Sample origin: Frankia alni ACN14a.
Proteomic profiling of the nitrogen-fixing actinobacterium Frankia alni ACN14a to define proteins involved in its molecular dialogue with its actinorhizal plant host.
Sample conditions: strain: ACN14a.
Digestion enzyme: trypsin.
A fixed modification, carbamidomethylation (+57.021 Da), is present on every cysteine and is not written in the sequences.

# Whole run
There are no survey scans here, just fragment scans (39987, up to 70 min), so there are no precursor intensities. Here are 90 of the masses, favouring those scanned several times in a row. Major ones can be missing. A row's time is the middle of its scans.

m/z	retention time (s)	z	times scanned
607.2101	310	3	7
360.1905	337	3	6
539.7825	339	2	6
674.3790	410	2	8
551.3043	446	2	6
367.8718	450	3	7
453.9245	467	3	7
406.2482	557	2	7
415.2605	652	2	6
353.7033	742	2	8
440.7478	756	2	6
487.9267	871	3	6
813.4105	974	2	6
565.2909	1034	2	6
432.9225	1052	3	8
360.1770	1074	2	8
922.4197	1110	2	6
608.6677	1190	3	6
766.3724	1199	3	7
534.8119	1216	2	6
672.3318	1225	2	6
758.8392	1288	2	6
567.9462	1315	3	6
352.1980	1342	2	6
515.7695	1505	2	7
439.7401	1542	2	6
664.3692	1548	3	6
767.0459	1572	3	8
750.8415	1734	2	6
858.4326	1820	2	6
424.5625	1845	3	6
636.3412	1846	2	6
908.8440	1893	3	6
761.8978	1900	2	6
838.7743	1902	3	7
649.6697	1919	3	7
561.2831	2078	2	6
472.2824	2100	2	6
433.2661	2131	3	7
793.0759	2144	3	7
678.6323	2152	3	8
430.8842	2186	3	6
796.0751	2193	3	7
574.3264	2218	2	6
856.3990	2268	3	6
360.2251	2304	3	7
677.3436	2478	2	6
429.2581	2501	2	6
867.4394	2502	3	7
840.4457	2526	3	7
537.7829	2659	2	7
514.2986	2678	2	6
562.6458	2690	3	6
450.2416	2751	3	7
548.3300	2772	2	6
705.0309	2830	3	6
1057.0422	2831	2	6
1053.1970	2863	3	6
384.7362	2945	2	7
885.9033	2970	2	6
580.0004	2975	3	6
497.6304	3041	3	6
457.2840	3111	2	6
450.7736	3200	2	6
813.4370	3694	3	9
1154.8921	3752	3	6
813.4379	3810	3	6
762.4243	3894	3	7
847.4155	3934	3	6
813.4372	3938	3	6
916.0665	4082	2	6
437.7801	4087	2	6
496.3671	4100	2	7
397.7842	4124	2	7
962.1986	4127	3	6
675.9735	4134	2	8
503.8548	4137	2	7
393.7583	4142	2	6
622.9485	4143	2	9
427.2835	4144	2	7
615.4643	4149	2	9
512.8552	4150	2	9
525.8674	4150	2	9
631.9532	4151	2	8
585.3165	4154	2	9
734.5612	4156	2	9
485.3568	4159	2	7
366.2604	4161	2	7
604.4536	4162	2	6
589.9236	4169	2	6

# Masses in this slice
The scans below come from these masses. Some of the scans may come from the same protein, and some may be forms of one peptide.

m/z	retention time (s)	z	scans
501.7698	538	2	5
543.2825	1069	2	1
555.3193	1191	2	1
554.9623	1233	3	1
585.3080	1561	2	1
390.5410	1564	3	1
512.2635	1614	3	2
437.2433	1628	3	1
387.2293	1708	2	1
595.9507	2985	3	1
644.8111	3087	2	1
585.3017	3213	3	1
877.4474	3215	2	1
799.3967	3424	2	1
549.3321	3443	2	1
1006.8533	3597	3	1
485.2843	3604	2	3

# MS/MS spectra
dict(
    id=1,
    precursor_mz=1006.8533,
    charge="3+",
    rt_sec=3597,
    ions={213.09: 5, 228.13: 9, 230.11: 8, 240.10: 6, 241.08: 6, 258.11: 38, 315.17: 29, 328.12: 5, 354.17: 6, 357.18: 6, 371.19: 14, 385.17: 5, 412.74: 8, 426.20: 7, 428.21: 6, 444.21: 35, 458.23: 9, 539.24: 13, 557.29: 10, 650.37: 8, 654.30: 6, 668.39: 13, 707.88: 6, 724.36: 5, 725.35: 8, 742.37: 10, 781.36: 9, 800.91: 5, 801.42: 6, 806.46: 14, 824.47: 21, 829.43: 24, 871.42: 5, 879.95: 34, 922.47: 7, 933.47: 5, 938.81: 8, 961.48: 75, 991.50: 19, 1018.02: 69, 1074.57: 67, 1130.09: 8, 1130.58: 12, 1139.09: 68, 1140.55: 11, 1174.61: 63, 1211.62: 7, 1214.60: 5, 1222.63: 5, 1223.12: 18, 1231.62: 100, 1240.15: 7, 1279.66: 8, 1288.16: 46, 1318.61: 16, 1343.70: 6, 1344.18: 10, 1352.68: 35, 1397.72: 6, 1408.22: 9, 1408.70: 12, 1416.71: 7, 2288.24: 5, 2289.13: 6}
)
Best hit: SVQELNAELLYTGWSVFAADRPLPADR 0.99
Annotated peaks:
| m/z | ion |
|---|---|
| 1231.62 | y22^2+ |
| 961.48 | y17^2+ |
| 1018.02 | y18^2+ |
| 1139.09 | y20^2+ |
| 1074.57 | y19^2+ |
| 1174.61 | y21^2+ |
| 1288.16 | y23^2+ |
| 258.11 | internal-QE |
| 444.21 | b4 |
| 1352.68 | y24^2+ |
| 879.95 | y16^2+ |
| 315.17 | b3 |
| 829.43 | y15^2+ |
| 824.47 | y7 |
| 1223.12 | y22-17^2+ |
| 371.19 | internal-QEL |
| 806.46 | y7-18 |
| 1130.58 | y20-17^2+ |
| 742.37 | b7 |
| 1344.18 | y24-17^2+ |
| 557.29 | b5 |
| 1408.22 | y25-17^2+ |
| 228.13 | internal-VQ |
| 458.23 | y4 |
| 725.35 | b7-17 |
| 1279.66 | y23-17^2+ |
| 650.37 | y6-18 |
| 412.74 | y7^2+ |
| 1130.09 | y20-18^2+ |
| 230.11 | internal-QE-28 |
| 426.20 | b4-18 |
| 1416.71 | y25^2+ |
| 1211.62 | y11-17 |
| 922.47 | y8-17 |
| 240.10 | internal-QE-18 |
| 1343.70 | b12-18 |
| 707.88 | y13^2+ |
| 801.42 | y14^2+ isotope |
| 654.30 | b6-17 |
| 1397.72 | y13-17 |
| 428.21 | internal-ELNA |
| 357.18 | internal-VQE |
| 871.42 | b8 |
| 800.91 | y14^2+ |
| 724.36 | b7-18 |
| 1222.63 | y22-18^2+ |

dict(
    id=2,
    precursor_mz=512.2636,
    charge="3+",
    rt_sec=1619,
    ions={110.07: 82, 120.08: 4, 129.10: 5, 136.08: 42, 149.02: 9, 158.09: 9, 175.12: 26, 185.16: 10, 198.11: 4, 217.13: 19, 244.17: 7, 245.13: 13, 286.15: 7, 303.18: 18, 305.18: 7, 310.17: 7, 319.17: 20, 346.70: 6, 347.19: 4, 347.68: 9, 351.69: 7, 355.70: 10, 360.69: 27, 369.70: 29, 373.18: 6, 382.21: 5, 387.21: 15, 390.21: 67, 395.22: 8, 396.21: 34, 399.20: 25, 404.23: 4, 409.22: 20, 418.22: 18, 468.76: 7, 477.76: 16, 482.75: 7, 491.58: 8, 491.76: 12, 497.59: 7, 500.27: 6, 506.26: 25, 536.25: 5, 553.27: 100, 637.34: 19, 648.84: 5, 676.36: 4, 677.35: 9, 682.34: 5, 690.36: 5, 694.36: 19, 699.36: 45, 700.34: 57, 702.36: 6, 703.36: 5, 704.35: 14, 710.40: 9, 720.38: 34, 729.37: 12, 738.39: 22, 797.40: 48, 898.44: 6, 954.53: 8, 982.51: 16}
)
Best hit: HTRLETPFYSGAR 0.99
Annotated peaks:
| m/z | ion |
|---|---|
| 553.27 | y5 |
| 110.07 | immonium H |
| 390.21 | y4 |
| 700.34 | y6 |
| 797.40 | y7 |
| 699.36 | y12^2+ |
| 136.08 | immonium Y |
| 720.38 | b6-18 |
| 369.70 | b6^2+ |
| 360.69 | b6-18^2+ |
| 175.12 | y1 |
| 399.20 | y7^2+ |
| 506.26 | parent-18^3+ |
| 738.39 | b6 |
| 319.17 | b5^2+ |
| 409.22 | b7-18^2+ |
| 217.13 | internal-PF-28 |
| 637.34 | b5 |
| 418.22 | b7^2+ |
| 303.18 | y3 |
| 982.51 | b8 |
| 245.13 | internal-PF |
| 491.76 | b8^2+ |
| 158.09 | y1-17 |
| 286.15 | y3-17 |
| 482.75 | b8-18^2+ |
| 310.17 | b5-18^2+ |
| 373.18 | y4-17 |
| 898.44 | y8 |
| 536.25 | y5-17 |
| 690.36 | y12-18^2+ |
| 648.84 | y11^2+ |
| 120.08 | immonium F |
| 198.11 | b3^2+ |

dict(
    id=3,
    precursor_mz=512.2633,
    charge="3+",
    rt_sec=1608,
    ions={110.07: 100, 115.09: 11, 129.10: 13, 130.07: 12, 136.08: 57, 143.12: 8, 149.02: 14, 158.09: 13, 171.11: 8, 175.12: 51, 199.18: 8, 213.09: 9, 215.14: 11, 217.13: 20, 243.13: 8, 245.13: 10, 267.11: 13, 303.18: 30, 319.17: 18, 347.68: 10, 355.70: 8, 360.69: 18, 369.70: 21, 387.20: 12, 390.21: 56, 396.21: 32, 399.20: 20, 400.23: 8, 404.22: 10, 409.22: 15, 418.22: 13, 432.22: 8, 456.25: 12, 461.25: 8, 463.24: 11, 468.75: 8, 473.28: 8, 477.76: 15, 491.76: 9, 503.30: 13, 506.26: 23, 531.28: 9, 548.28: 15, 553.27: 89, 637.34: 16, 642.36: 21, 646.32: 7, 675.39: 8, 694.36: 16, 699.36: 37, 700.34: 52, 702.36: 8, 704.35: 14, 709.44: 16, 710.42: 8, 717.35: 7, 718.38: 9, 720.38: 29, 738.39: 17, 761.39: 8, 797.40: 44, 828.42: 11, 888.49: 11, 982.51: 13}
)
The same precursor as scan 2 and at about the same time. Shared peaks include scan 2's y1, y3, y4, y5, y6, y7, y7^2+ and y12^2+.
Best hit: HTRLETPFYSGAR 0.99
Annotated peaks:
| m/z | ion |
|---|---|
| 110.07 | immonium H |
| 553.27 | y5 |
| 136.08 | immonium Y |
| 390.21 | y4 |
| 700.34 | y6 |
| 175.12 | y1 |
| 797.40 | y7 |
| 699.36 | y12^2+ |
| 303.18 | y3 |
| 720.38 | b6-18 |
| 506.26 | parent-18^3+ |
| 369.70 | b6^2+ |
| 217.13 | internal-PF-28 |
| 399.20 | y7^2+ |
| 319.17 | b5^2+ |
| 360.69 | b6-18^2+ |
| 738.39 | b6 |
| 637.34 | b5 |
| 409.22 | b7-18^2+ |
| 982.51 | b8 |
| 158.09 | y1-17 |
| 418.22 | b7^2+ |
| 215.14 | internal-LE-28 |
| 245.13 | internal-PF |
| 491.76 | b8^2+ |
| 243.13 | internal-LE |

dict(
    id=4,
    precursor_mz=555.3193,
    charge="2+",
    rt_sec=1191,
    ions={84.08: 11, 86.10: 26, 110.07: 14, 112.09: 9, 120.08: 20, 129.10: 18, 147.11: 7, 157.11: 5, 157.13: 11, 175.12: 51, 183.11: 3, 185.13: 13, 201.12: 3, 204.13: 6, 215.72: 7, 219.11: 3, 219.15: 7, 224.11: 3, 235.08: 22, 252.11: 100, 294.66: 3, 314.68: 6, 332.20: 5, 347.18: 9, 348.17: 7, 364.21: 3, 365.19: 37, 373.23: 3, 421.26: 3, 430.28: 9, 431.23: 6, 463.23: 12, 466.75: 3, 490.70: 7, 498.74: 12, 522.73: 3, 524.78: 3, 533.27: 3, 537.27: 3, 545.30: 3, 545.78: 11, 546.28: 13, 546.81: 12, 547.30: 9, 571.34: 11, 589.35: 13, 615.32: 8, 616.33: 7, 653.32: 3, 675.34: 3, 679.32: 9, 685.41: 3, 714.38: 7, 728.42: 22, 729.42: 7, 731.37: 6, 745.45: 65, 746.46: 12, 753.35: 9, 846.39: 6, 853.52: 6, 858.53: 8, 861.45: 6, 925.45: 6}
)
Best hit: NHIPAFVRR 0.85
Annotated peaks:
| m/z | ion |
|---|---|
| 252.11 | b2 |
| 745.45 | y6 |
| 175.12 | y1 |
| 365.19 | b3 |
| 86.10 | immonium L/I |
| 235.08 | b2-17 |
| 728.42 | y6-17 |
| 120.08 | immonium F |
| 110.07 | immonium H |
| 546.81 | parent-17^2+ |
| 571.34 | internal-PAFVR |
| 347.18 | b3-18 |
| 112.09 | immonium R-17 |
| 858.53 | y7 |
| 348.17 | b3-17 |
| 157.11 | y1-18 |
| 373.23 | y6^2+ |
| 219.11 | internal-AF |
| 421.26 | y7-17^2+ |
| 224.11 | a2 |

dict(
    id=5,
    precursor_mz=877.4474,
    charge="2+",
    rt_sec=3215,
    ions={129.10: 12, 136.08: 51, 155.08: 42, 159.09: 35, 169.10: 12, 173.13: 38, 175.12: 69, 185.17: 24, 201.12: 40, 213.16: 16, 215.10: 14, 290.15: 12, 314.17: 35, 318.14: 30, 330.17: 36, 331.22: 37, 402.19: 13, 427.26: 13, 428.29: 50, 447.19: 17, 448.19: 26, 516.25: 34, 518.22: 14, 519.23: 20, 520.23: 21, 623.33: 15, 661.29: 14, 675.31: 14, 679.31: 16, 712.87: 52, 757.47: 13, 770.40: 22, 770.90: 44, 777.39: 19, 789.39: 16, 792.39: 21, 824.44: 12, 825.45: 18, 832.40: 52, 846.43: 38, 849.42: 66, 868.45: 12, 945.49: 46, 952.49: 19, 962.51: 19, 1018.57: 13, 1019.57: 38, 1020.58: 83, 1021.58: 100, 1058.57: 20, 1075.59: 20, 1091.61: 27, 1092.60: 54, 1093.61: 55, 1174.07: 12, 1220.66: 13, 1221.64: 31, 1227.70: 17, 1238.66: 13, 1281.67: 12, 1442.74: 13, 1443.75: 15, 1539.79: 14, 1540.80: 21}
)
Best hit: SLEWYLLPEYERR 0.99
Annotated peaks:
| m/z | ion |
|---|---|
| 175.12 | y1 |
| 849.42 | y6 |
| 712.87 | y10^2+ |
| 832.40 | y6-17 |
| 136.08 | immonium Y |
| 945.49 | y7-17 |
| 201.12 | b2 |
| 173.13 | a2 |
| 331.22 | y2 |
| 330.17 | b3 |
| 159.09 | immonium W |
| 516.25 | b4 |
| 1221.64 | y9-17 |
| 792.39 | b6 |
| 1058.57 | y8-17 |
| 1075.59 | y8 |
| 777.39 | y11^2+ |
| 962.51 | y7 |
| 679.31 | b5 |
| 623.33 | y4 |
| 661.29 | b5-18 |
| 675.31 | internal-PEYER |
| 1220.66 | y9-18 |
| 1238.66 | y9 |
| 868.45 | parent-18^2+ |

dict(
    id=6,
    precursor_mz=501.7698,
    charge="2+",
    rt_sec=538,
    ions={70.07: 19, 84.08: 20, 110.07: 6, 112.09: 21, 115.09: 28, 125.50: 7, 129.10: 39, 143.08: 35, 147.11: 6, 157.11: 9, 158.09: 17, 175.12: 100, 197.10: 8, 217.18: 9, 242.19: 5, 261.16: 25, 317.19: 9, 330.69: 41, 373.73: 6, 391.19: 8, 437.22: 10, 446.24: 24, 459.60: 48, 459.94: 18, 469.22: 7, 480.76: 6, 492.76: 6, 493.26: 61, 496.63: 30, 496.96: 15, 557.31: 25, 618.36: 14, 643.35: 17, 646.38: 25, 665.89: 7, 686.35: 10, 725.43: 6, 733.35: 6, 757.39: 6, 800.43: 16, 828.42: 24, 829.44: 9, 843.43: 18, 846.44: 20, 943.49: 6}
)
Best hit: RLATDEAAR 0.99
Annotated peaks:
| m/z | ion |
|---|---|
| 175.12 | y1 |
| 493.26 | parent-17^2+ |
| 557.31 | b5 |
| 446.24 | y4 |
| 828.42 | b8 |
| 112.09 | immonium R-17 |
| 846.44 | y8 |
| 158.09 | y1-17 |
| 800.43 | a8 |
| 686.35 | b6 |
| 317.19 | y3 |
| 157.11 | y1-18 |
| 492.76 | parent-18^2+ |
| 757.39 | b7 |
| 733.35 | y7 |

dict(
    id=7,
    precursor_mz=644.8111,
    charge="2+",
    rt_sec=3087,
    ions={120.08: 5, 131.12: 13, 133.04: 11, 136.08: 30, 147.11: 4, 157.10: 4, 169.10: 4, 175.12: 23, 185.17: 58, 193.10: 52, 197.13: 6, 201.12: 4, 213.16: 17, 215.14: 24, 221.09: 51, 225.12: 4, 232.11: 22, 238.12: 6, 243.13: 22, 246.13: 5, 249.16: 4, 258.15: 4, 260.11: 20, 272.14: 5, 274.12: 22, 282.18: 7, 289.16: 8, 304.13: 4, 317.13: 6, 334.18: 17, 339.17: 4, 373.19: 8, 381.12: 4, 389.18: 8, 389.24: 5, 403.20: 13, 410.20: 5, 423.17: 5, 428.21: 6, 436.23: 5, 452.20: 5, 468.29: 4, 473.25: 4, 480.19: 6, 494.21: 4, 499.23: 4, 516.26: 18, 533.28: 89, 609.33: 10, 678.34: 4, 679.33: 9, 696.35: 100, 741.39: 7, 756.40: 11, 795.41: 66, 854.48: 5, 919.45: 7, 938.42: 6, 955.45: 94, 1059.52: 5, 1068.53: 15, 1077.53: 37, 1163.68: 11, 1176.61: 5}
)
Best hit: GYICVYPFNR 0.99
Annotated peaks:
| m/z | ion |
|---|---|
| 696.35 | y5 |
| 955.45 | y7 |
| 533.28 | y4 |
| 795.41 | y6 |
| 193.10 | a2 |
| 221.09 | b2 |
| 136.08 | immonium Y |
| 175.12 | y1 |
| 274.12 | internal-IC |
| 232.11 | internal-CV-28 |
| 260.11 | internal-CV |
| 516.26 | y4-17 |
| 334.18 | b3 |
| 1068.53 | y8 |
| 133.04 | immonium C(cam) |
| 679.33 | y5-17 |
| 289.16 | y2 |
| 373.19 | internal-ICV |
| 938.42 | y7-17 |
| 120.08 | immonium F |
| 246.13 | internal-IC-28 |
| 423.17 | internal-CVY |
| 272.14 | y2-17 |
| 436.23 | y3 |
| 494.21 | b4 |
Apparently also in the isolation window: ELVPSATAPVILSADHLAK, charge 3, m/z 644.70; its peaks: y1 147.11, b2 243.13, y4 468.29, y7 741.39, y8 854.48, y11 1163.68

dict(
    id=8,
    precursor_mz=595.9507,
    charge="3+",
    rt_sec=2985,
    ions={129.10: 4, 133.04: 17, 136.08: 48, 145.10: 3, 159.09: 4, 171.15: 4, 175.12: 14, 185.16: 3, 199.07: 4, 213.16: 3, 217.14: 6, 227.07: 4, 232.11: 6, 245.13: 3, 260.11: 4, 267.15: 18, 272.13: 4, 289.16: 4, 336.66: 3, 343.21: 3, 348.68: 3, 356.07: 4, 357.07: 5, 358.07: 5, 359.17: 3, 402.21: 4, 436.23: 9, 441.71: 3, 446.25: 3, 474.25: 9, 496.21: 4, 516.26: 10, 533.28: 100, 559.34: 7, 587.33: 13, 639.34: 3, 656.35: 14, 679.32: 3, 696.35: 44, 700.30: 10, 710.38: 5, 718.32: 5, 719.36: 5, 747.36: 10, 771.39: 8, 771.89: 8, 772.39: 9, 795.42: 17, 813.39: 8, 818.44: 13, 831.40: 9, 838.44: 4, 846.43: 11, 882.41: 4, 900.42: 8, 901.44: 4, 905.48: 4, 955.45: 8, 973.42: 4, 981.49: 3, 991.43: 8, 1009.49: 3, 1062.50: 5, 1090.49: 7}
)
Relative to scan 7, this peptide measures about 497.22 Da heavier. Recurring here: scan 7's y1, y2, y3, y4, y5, y6 and y7. Shifted by that mass: that scan's b2 to 718.32 (b6 here), b3 to 831.40 (b7 here), b4 to 991.43 (b8 here).
Best hit: EDPRGYICVYPFNR 0.99
Annotated peaks:
| m/z | ion |
|---|---|
| 533.28 | y4 |
| 136.08 | immonium Y |
| 696.35 | y5 |
| 267.15 | y4^2+ |
| 795.42 | y6 |
| 133.04 | immonium C(cam) |
| 175.12 | y1 |
| 587.33 | internal-PRGYI |
| 700.30 | b6-18 |
| 747.36 | internal-PRGYIC |
| 516.26 | y4-17 |
| 772.39 | y12^2+ 2nd isotope |
| 474.25 | internal-PRGY |
| 831.40 | b7 |
| 436.23 | y3 |
| 813.39 | b7-18 |
| 771.89 | y12^2+ isotope |
| 771.39 | y12^2+ |
| 955.45 | y7 |
| 991.43 | b8 |
| 1090.49 | b9 |
| 232.11 | internal-CV-28 |
| 217.14 | internal-PF-28 |
| 718.32 | b6 |
| 1062.50 | a9 |
| 272.13 | y2-17 |
| 496.21 | b8^2+ |
| 260.11 | internal-CV |
| 289.16 | y2 |
| 973.42 | b8-18 |
| 227.07 | b2-18 |
| 348.68 | y5^2+ |
| 359.17 | internal-PFN |
| 679.32 | y5-17 |
| 245.13 | internal-PF |

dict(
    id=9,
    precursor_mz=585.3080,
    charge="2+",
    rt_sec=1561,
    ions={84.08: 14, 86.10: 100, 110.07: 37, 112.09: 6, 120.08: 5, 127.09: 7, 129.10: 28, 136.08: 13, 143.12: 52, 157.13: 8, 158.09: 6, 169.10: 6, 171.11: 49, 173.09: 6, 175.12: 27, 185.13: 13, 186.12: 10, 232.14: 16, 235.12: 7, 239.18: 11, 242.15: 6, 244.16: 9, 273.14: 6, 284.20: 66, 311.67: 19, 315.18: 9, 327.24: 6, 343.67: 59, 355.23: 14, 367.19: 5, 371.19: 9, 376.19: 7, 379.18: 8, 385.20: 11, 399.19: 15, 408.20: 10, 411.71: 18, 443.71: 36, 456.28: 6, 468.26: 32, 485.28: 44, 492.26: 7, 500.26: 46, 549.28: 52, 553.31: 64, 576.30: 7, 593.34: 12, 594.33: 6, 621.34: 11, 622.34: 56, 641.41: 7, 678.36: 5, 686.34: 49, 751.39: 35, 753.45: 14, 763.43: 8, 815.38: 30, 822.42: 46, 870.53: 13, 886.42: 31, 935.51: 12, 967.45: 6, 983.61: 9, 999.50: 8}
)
Best hit: GLLAEHGIM(ox)GR 0.99
Annotated peaks:
| m/z | ion |
|---|---|
| 86.10 | immonium L/I |
| 284.20 | b3 |
| 553.31 | parent-64^2+ |
| 343.67 | y6^2+ |
| 622.34 | y6-64 |
| 143.12 | a2 |
| 549.28 | y5 |
| 171.11 | b2 |
| 686.34 | y6 |
| 500.26 | y9^2+ |
| 822.42 | y8-64 |
| 485.28 | y5-64 |
| 110.07 | immonium H |
| 443.71 | y8^2+ |
| 751.39 | y7-64 |
| 468.26 | y9-64^2+ |
| 886.42 | y8 |
| 815.38 | y7 |
| 175.12 | y1 |
| 311.67 | y6-64^2+ |
| 411.71 | y8-64^2+ |
| 232.14 | y2 |
| 399.19 | y7-18^2+ |
| 355.23 | b4 |
| 185.13 | internal-LA |
| 935.51 | y9-64 |
| 593.34 | a6 |
| 621.34 | b6 |
| 408.20 | y7^2+ |
| 315.18 | y3-64 |
| 157.13 | internal-LA-28 |
| 379.18 | y3 |
| 999.50 | y9 |
| 576.30 | parent-18^2+ |
| 376.19 | y7-64^2+ |
| 492.26 | y4 |
| 158.09 | y1-17 |
| 327.24 | a4 |
| 112.09 | immonium R-17 |
| 678.36 | b7 |

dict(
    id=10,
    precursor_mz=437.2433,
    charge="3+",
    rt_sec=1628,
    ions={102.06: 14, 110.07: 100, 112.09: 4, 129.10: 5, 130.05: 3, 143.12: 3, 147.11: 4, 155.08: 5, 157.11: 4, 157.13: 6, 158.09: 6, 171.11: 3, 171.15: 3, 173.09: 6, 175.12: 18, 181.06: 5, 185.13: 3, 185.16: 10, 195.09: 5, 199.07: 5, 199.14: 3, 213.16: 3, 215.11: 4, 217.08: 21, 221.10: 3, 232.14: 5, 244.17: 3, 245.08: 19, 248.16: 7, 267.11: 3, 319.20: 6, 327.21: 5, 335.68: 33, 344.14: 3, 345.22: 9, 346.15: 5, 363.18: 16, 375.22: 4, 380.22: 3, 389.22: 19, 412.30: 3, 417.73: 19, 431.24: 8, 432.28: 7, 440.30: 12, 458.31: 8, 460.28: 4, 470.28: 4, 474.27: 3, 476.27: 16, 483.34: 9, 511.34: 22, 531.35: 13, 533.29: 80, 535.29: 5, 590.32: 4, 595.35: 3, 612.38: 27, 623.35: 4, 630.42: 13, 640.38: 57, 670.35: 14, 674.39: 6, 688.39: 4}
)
Best hit: RGLLAEHGIMGR 0.99
Annotated peaks:
| m/z | ion |
|---|---|
| 110.07 | immonium H |
| 533.29 | y5 |
| 640.38 | b6 |
| 335.68 | y6^2+ |
| 612.38 | a6 |
| 511.34 | b5 |
| 417.73 | b8^2+ |
| 389.22 | b7^2+ |
| 175.12 | y1 |
| 363.18 | y3 |
| 476.27 | y4 |
| 102.06 | immonium E |
| 670.35 | y6 |
| 440.30 | b4 |
| 483.34 | a5 |
| 431.24 | parent-18^3+ |
| 158.09 | y1-17 |
| 157.13 | internal-LA-28 |
| 195.09 | internal-HG |
| 232.14 | y2 |
| 327.21 | b3 |
| 346.15 | y3-17 |
| 112.09 | immonium R-17 |
| 215.11 | y2-17 |
| 623.35 | b6-17 |
| 157.11 | y1-18 |
| 267.11 | internal-EH |
| 185.13 | internal-LA |
| 412.30 | a4 |
| 380.22 | b7-18^2+ |
| 143.12 | internal-GL-28 |
| 171.11 | internal-GL |
| 474.27 | b9^2+ |

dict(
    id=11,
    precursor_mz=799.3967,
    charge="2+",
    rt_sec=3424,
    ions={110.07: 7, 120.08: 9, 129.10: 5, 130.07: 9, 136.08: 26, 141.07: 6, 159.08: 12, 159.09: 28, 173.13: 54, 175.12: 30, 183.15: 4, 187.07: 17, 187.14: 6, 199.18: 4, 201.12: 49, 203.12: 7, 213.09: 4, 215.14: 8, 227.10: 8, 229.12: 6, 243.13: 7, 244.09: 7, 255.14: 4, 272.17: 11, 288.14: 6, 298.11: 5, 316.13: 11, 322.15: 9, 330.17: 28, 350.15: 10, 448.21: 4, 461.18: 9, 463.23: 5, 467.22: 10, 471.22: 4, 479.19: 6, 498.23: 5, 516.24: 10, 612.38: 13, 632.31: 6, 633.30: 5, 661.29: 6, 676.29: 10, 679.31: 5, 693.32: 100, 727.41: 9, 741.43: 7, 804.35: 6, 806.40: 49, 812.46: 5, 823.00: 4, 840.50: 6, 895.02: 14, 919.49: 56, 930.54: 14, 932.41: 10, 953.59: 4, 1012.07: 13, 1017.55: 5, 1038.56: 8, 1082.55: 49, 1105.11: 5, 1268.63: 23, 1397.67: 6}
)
Compared with scan 5, this peptide measures about 156.10 Da lighter. The peaks in common include that scan's b2, b3, b4, b5 and y1. Moved by the same mass: that scan's y4 to 467.22 (y3 here), y6 to 693.32 (y5 here), y7 to 806.40 (y6 here), y8 to 919.49 (y7 here), y9 to 1082.55 (y8 here).
Best hit: SLEWYLLPEYER 0.99
Annotated peaks:
| m/z | ion |
|---|---|
| 693.32 | y5 |
| 919.49 | y7 |
| 173.13 | a2 |
| 806.40 | y6 |
| 1082.55 | y8 |
| 201.12 | b2 |
| 175.12 | y1 |
| 330.17 | b3 |
| 159.09 | immonium W |
| 136.08 | immonium Y |
| 1268.63 | y9 |
| 316.13 | internal-EW |
| 350.15 | internal-WY |
| 676.29 | y5-17 |
| 516.24 | b4 |
| 467.22 | y3 |
| 322.15 | internal-WY-28 |
| 461.18 | internal-EWY-18 |
| 215.14 | internal-LE-28 |
| 227.10 | internal-PE |
| 243.13 | internal-LE |
| 1397.67 | y10 |
| 661.29 | b5-18 |
| 479.19 | internal-EWY |
| 288.14 | internal-EW-28 |
| 679.31 | b5 |
| 498.23 | b4-18 |
| 463.23 | internal-WYL |

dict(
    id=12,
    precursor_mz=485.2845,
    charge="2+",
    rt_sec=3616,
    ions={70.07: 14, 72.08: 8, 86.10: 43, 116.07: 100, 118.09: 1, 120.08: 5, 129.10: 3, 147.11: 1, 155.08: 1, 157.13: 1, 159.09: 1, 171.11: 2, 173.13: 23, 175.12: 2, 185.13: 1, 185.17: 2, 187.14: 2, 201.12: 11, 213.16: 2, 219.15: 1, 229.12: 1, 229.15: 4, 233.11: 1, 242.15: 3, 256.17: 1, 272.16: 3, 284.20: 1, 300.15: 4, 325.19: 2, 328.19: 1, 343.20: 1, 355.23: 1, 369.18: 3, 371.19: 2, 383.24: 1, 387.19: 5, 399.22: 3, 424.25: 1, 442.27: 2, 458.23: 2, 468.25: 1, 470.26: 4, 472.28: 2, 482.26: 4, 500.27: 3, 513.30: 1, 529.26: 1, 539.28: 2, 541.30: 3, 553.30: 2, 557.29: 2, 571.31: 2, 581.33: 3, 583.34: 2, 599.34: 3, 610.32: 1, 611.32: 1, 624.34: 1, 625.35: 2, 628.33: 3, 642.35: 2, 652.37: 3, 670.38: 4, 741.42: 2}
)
Best hit: SLADIVAALP 0.99
Annotated peaks:
| m/z | ion |
|---|---|
| 116.07 | y1 |
| 86.10 | immonium L/I |
| 173.13 | a2 |
| 70.07 | immonium P |
| 201.12 | b2 |
| 72.08 | immonium V |
| 387.19 | b4 |
| 229.15 | y2 |
| 300.15 | internal-LAD |
| 482.26 | b5-18 |
| 670.38 | b7 |
| 581.33 | b6-18 |
| 399.22 | internal-ADIV |
| 652.37 | b7-18 |
| 242.15 | internal-VAA |
| 500.27 | b5 |
| 369.18 | b4-18 |
| 272.16 | b3 |
| 599.34 | b6 |
| 185.17 | internal-IV-28 |
| 741.42 | b8 |
| 213.16 | internal-IV |
| 171.11 | internal-VA |
| 472.28 | a5 |
| 185.13 | internal-LA |
| 284.20 | internal-IVA |
| 229.12 | internal-DI |
| 355.23 | internal-IVAA |
| 328.19 | internal-DIV |
| 157.13 | internal-LA-28 |
| 256.17 | internal-AAL |

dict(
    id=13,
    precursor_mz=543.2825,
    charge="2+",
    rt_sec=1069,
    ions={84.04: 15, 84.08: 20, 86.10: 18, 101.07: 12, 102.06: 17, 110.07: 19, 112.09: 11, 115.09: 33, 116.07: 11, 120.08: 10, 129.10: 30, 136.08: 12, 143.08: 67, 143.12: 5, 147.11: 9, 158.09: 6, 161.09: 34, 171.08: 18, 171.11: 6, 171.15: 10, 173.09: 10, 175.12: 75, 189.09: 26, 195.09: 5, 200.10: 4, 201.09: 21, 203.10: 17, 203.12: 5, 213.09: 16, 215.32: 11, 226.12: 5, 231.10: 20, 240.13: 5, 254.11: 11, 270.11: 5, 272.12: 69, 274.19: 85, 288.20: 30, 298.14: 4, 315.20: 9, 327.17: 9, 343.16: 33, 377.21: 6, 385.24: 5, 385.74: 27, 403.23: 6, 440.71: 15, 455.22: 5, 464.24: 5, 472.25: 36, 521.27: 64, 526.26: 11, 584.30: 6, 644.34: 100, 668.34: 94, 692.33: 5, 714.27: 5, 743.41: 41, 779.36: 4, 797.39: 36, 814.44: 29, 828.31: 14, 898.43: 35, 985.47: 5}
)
Best hit: AAEAVTAPAER 0.99
Annotated peaks:
| m/z | ion |
|---|---|
| 644.34 | y6 |
| 175.12 | y1 |
| 272.12 | b3 |
| 143.08 | b2 |
| 743.41 | y7 |
| 472.25 | y4 |
| 343.16 | b4 |
| 115.09 | a2 |
| 814.44 | y8 |
| 102.06 | immonium E |
| 84.04 | immonium E-18 |
| 526.26 | y5-17 |
| 254.11 | b3-18 |
| 112.09 | immonium R-17 |
| 158.09 | y1-17 |
| 240.13 | internal-APA |
| 455.22 | y4-17 |
| 298.14 | internal-PAE |
Apparently also in the isolation window: TSTEFGSTTR, charge 2, m/z 543.76; its peaks: b2 189.09, y3 377.21, y5 521.27, y6 668.34, y8 898.43

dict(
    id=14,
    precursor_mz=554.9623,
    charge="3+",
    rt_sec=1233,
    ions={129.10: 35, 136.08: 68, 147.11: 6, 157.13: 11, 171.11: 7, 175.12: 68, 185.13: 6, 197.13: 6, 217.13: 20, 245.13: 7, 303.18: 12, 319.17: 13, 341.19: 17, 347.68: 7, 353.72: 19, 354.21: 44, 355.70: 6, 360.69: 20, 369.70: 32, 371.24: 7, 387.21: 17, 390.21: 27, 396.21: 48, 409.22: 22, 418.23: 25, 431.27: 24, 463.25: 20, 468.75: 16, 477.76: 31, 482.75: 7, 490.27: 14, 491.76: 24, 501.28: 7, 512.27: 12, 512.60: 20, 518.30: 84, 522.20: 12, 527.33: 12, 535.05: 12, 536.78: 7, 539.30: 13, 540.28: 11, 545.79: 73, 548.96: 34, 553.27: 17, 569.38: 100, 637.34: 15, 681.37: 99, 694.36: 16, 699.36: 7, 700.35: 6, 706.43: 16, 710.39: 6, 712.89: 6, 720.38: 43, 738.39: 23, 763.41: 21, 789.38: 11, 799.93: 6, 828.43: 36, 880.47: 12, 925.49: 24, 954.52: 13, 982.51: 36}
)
Compared with scan 2, the neutral mass is about 128.10 Da heavier. Recurring here: scan 2's b5, b5^2+, b6, b6^2+, b7^2+, b8 and b8^2+. Shifted by that mass: that scan's y3 to 431.27 (y4 here), y4 to 518.30 (y5 here), y5 to 681.37 (y6 here), y6 to 828.43 (y7 here), y7 to 925.49 (y8 here).
Best hit: HTRLETPFYSGARK 0.99
Annotated peaks:
| m/z | ion |
|---|---|
| 681.37 | y6 |
| 518.30 | y5 |
| 136.08 | immonium Y |
| 720.38 | b6-18 |
| 828.43 | y7 |
| 982.51 | b8 |
| 129.10 | y1-18 |
| 548.96 | parent-18^3+ |
| 369.70 | b6^2+ |
| 418.23 | b7^2+ |
| 925.49 | y8 |
| 491.76 | b8^2+ |
| 431.27 | y4 |
| 738.39 | b6 |
| 409.22 | b7-18^2+ |
| 763.41 | y13^2+ |
| 463.25 | y8^2+ |
| 360.69 | b6-18^2+ |
| 217.13 | internal-PF-28 |
| 341.19 | y6^2+ |
| 637.34 | b5 |
| 954.52 | a8 |
| 319.17 | b5^2+ |
| 245.13 | internal-PF |
| 482.75 | b8-18^2+ |
| 501.28 | y5-17 |
| 371.24 | internal-TRL |
| 712.89 | y12^2+ |
| 710.39 | a6 |
| 147.11 | y1 |

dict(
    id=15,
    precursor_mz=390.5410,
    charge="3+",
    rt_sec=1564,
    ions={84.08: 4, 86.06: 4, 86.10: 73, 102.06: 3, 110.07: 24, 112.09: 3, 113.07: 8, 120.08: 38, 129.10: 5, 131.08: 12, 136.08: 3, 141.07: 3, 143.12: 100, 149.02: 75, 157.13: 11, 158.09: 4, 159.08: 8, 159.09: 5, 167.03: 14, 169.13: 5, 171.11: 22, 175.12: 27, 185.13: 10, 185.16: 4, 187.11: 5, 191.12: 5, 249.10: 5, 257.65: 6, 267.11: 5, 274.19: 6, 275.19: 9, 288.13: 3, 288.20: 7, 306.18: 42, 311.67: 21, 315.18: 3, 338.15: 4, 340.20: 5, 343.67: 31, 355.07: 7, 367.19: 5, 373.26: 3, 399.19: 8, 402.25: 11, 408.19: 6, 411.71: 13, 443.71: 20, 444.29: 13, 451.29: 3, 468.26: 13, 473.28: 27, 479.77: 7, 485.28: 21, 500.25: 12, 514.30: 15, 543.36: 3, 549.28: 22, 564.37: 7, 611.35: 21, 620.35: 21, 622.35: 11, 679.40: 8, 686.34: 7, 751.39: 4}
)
The same neutral mass as scan 9, at another charge and at about the same time. Recurring here: that scan's b2, y1, y5, y6, y6^2+, y7^2+, y8^2+ and y9^2+.
Best hit: GLLAEHGIM(ox)GR 0.99
Annotated peaks:
| m/z | ion |
|---|---|
| 143.12 | a2 |
| 86.10 | immonium L/I |
| 343.67 | y6^2+ |
| 175.12 | y1 |
| 110.07 | immonium H |
| 171.11 | b2 |
| 549.28 | y5 |
| 311.67 | y6-64^2+ |
| 485.28 | y5-64 |
| 443.71 | y8^2+ |
| 468.26 | y9-64^2+ |
| 411.71 | y8-64^2+ |
| 500.25 | y9^2+ |
| 399.19 | y7-18^2+ |
| 686.34 | y6 |
| 408.19 | y7^2+ |
| 751.39 | y7-64 |
| 158.09 | y1-17 |
| 338.15 | internal-AEH |
| 315.18 | y3-64 |
| 102.06 | immonium E |
| 112.09 | immonium R-17 |

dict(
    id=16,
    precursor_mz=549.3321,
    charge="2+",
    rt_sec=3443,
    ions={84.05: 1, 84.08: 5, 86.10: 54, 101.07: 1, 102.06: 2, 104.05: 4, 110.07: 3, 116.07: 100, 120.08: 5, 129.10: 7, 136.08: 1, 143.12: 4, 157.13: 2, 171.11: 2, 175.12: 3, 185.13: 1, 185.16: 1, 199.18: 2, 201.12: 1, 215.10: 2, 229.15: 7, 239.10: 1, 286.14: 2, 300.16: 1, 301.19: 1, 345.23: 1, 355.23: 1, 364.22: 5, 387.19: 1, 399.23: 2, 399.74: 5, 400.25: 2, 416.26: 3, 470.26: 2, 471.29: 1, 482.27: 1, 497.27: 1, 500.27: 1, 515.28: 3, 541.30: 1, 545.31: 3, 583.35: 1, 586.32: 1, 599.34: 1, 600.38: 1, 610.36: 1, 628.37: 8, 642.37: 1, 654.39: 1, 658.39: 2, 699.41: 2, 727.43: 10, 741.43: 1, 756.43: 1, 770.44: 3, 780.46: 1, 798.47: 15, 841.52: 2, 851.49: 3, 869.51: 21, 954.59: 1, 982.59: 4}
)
Against scan 12, the neutral mass is about 128.10 Da heavier. The peaks in common include scan 12's y1 and y2. Shifted by that mass: that scan's b4 to 515.28 (b5 here), b5 to 628.37 (b6 here), b6 to 727.43 (b7 here), b7 to 798.47 (b8 here), b8 to 869.51 (b9 here).
Best hit: KSLADIVAALP 0.99
Annotated peaks:
| m/z | ion |
|---|---|
| 116.07 | y1 |
| 86.10 | immonium L/I |
| 869.51 | b9 |
| 798.47 | b8 |
| 727.43 | b7 |
| 628.37 | b6 |
| 229.15 | y2 |
| 364.22 | b7^2+ |
| 399.74 | b8^2+ |
| 84.08 | immonium K-17 |
| 982.59 | b10 |
| 143.12 | internal-VA-28 |
| 515.28 | b5 |
| 851.49 | b9-18 |
| 171.11 | internal-VA |
| 157.13 | internal-LA-28 |
| 841.52 | a9 |
| 399.23 | internal-ADIV |
| 780.46 | b8-18 |
| 610.36 | b6-18 |
| 497.27 | b5-18 |
| 201.12 | internal-SL |
| 185.13 | internal-LA |
| 387.19 | internal-SLAD |
| 355.23 | internal-IVAA |
| 954.59 | a10 |
| 300.16 | internal-LAD |

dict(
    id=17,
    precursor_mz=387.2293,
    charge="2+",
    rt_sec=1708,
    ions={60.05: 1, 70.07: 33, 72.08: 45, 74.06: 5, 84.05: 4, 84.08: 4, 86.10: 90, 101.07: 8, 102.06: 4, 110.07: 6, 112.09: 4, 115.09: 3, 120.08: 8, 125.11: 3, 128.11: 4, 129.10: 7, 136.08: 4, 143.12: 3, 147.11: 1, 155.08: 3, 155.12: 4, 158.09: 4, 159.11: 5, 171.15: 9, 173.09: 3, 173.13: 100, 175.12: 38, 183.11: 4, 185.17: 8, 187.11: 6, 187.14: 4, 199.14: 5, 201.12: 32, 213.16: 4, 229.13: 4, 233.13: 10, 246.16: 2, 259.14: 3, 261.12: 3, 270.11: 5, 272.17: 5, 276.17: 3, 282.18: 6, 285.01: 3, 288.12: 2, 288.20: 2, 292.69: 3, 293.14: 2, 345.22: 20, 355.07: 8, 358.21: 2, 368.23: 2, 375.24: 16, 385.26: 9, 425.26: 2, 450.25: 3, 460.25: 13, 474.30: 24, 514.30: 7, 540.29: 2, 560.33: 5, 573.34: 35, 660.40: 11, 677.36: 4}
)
Best hit: TVLDVAR 0.80
Annotated peaks:
| m/z | ion |
|---|---|
| 173.13 | a2 |
| 86.10 | immonium L/I |
| 72.08 | immonium V |
| 175.12 | y1 |
| 573.34 | y5 |
| 201.12 | b2 |
| 345.22 | y3 |
| 460.25 | y4 |
| 185.17 | internal-VL-28 |
| 74.06 | a1 |
| 183.11 | b2-18 |
| 158.09 | y1-17 |
| 112.09 | immonium R-17 |
| 213.16 | internal-VL |
| 229.13 | y2-17 |
| 246.16 | y2 |

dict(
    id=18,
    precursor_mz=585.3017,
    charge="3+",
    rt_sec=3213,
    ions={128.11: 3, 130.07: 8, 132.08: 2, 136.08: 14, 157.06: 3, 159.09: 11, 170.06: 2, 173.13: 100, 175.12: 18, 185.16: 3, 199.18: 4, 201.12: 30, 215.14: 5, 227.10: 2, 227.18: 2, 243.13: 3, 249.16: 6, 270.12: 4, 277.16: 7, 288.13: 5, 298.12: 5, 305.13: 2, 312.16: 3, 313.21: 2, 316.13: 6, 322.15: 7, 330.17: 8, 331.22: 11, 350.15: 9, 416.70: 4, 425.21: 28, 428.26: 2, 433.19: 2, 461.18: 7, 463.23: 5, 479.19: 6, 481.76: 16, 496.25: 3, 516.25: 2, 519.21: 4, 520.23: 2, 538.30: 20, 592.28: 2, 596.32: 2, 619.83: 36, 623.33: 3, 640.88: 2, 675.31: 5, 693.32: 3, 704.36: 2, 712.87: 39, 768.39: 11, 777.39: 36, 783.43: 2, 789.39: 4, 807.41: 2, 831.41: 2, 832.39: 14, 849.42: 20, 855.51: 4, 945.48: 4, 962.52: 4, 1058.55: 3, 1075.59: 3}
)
The same neutral mass as scan 5, at another charge and at about the same time. Recurring here: that scan's b4, y1, y2, y4, y6, y8, y10^2+ and y11^2+.
Best hit: SLEWYLLPEYERR 0.99
Annotated peaks:
| m/z | ion |
|---|---|
| 173.13 | a2 |
| 712.87 | y10^2+ |
| 777.39 | y11^2+ |
| 619.83 | y9^2+ |
| 201.12 | b2 |
| 425.21 | y6^2+ |
| 538.30 | y8^2+ |
| 849.42 | y6 |
| 175.12 | y1 |
| 481.76 | y7^2+ |
| 136.08 | immonium Y |
| 832.39 | y6-17 |
| 768.39 | y11-18^2+ |
| 159.09 | immonium W |
| 331.22 | y2 |
| 350.15 | internal-WY |
| 330.17 | b3 |
| 277.16 | internal-YL |
| 461.18 | internal-EWY-18 |
| 322.15 | internal-WY-28 |
| 479.19 | internal-EWY |
| 316.13 | internal-EW |
| 249.16 | internal-YL-28 |
| 463.23 | internal-WYL |
| 298.12 | internal-EW-18 |
| 675.31 | internal-PEYER |
| 288.13 | internal-EW-28 |
| 215.14 | internal-LE-28 |
| 945.48 | y7-17 |
| 199.18 | internal-LL-28 |
| 416.70 | y6-17^2+ |
| 312.16 | y4^2+ |
| 243.13 | internal-LE |
| 623.33 | y4 |
| 1075.59 | y8 |
| 1058.55 | y8-17 |
| 831.41 | y6-18 |
| 704.36 | y10-17^2+ |
| 592.28 | internal-LEWY |
| 313.21 | y2-18 |
| 227.10 | internal-PE |
| 516.25 | b4 |
| 227.18 | internal-LL |

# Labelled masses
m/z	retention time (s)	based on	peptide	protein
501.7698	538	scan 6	RLATDEAAR	holB
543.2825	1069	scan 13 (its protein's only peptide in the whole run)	AAEAVTAPAER	Aminoglycoside phosphotransferase domain-containing protein (Q0RL67) (rests on one peptide)
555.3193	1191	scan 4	NHIPAFVRR	chdC
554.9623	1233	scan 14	HTRLETPFYSGARK	chdC
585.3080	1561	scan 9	GLLAEHGIM(ox)GR	chdC
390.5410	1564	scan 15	GLLAEHGIM(ox)GR	chdC
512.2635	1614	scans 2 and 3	HTRLETPFYSGAR	chdC
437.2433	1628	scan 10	RGLLAEHGIMGR	chdC
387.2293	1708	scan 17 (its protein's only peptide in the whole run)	TVLDVAR (uncertain)	OmpR/PhoB-type domain-containing protein (Q0RF34), if the peptide is right (rests on one peptide)
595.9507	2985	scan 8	EDPRGYICVYPFNR	chdC
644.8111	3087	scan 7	GYICVYPFNR	chdC
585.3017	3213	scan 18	SLEWYLLPEYERR	chdC
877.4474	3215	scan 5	SLEWYLLPEYERR	chdC
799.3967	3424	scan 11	SLEWYLLPEYER	chdC
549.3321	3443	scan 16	KSLADIVAALP	chdC
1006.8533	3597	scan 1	SVQELNAELLYTGWSVFAADRPLPADR	chdC
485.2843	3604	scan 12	SLADIVAALP	chdC

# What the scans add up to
- Scans 1, 2, 3, 4, 5, 7, 8, 9, 10, 11, 12, 14, 15, 16 and 18: 12 peptides of Coproheme decarboxylase (chdC, Q0RNY3). These scans cover residues 13-39, 121-167 and 214-237 of its 237 residues.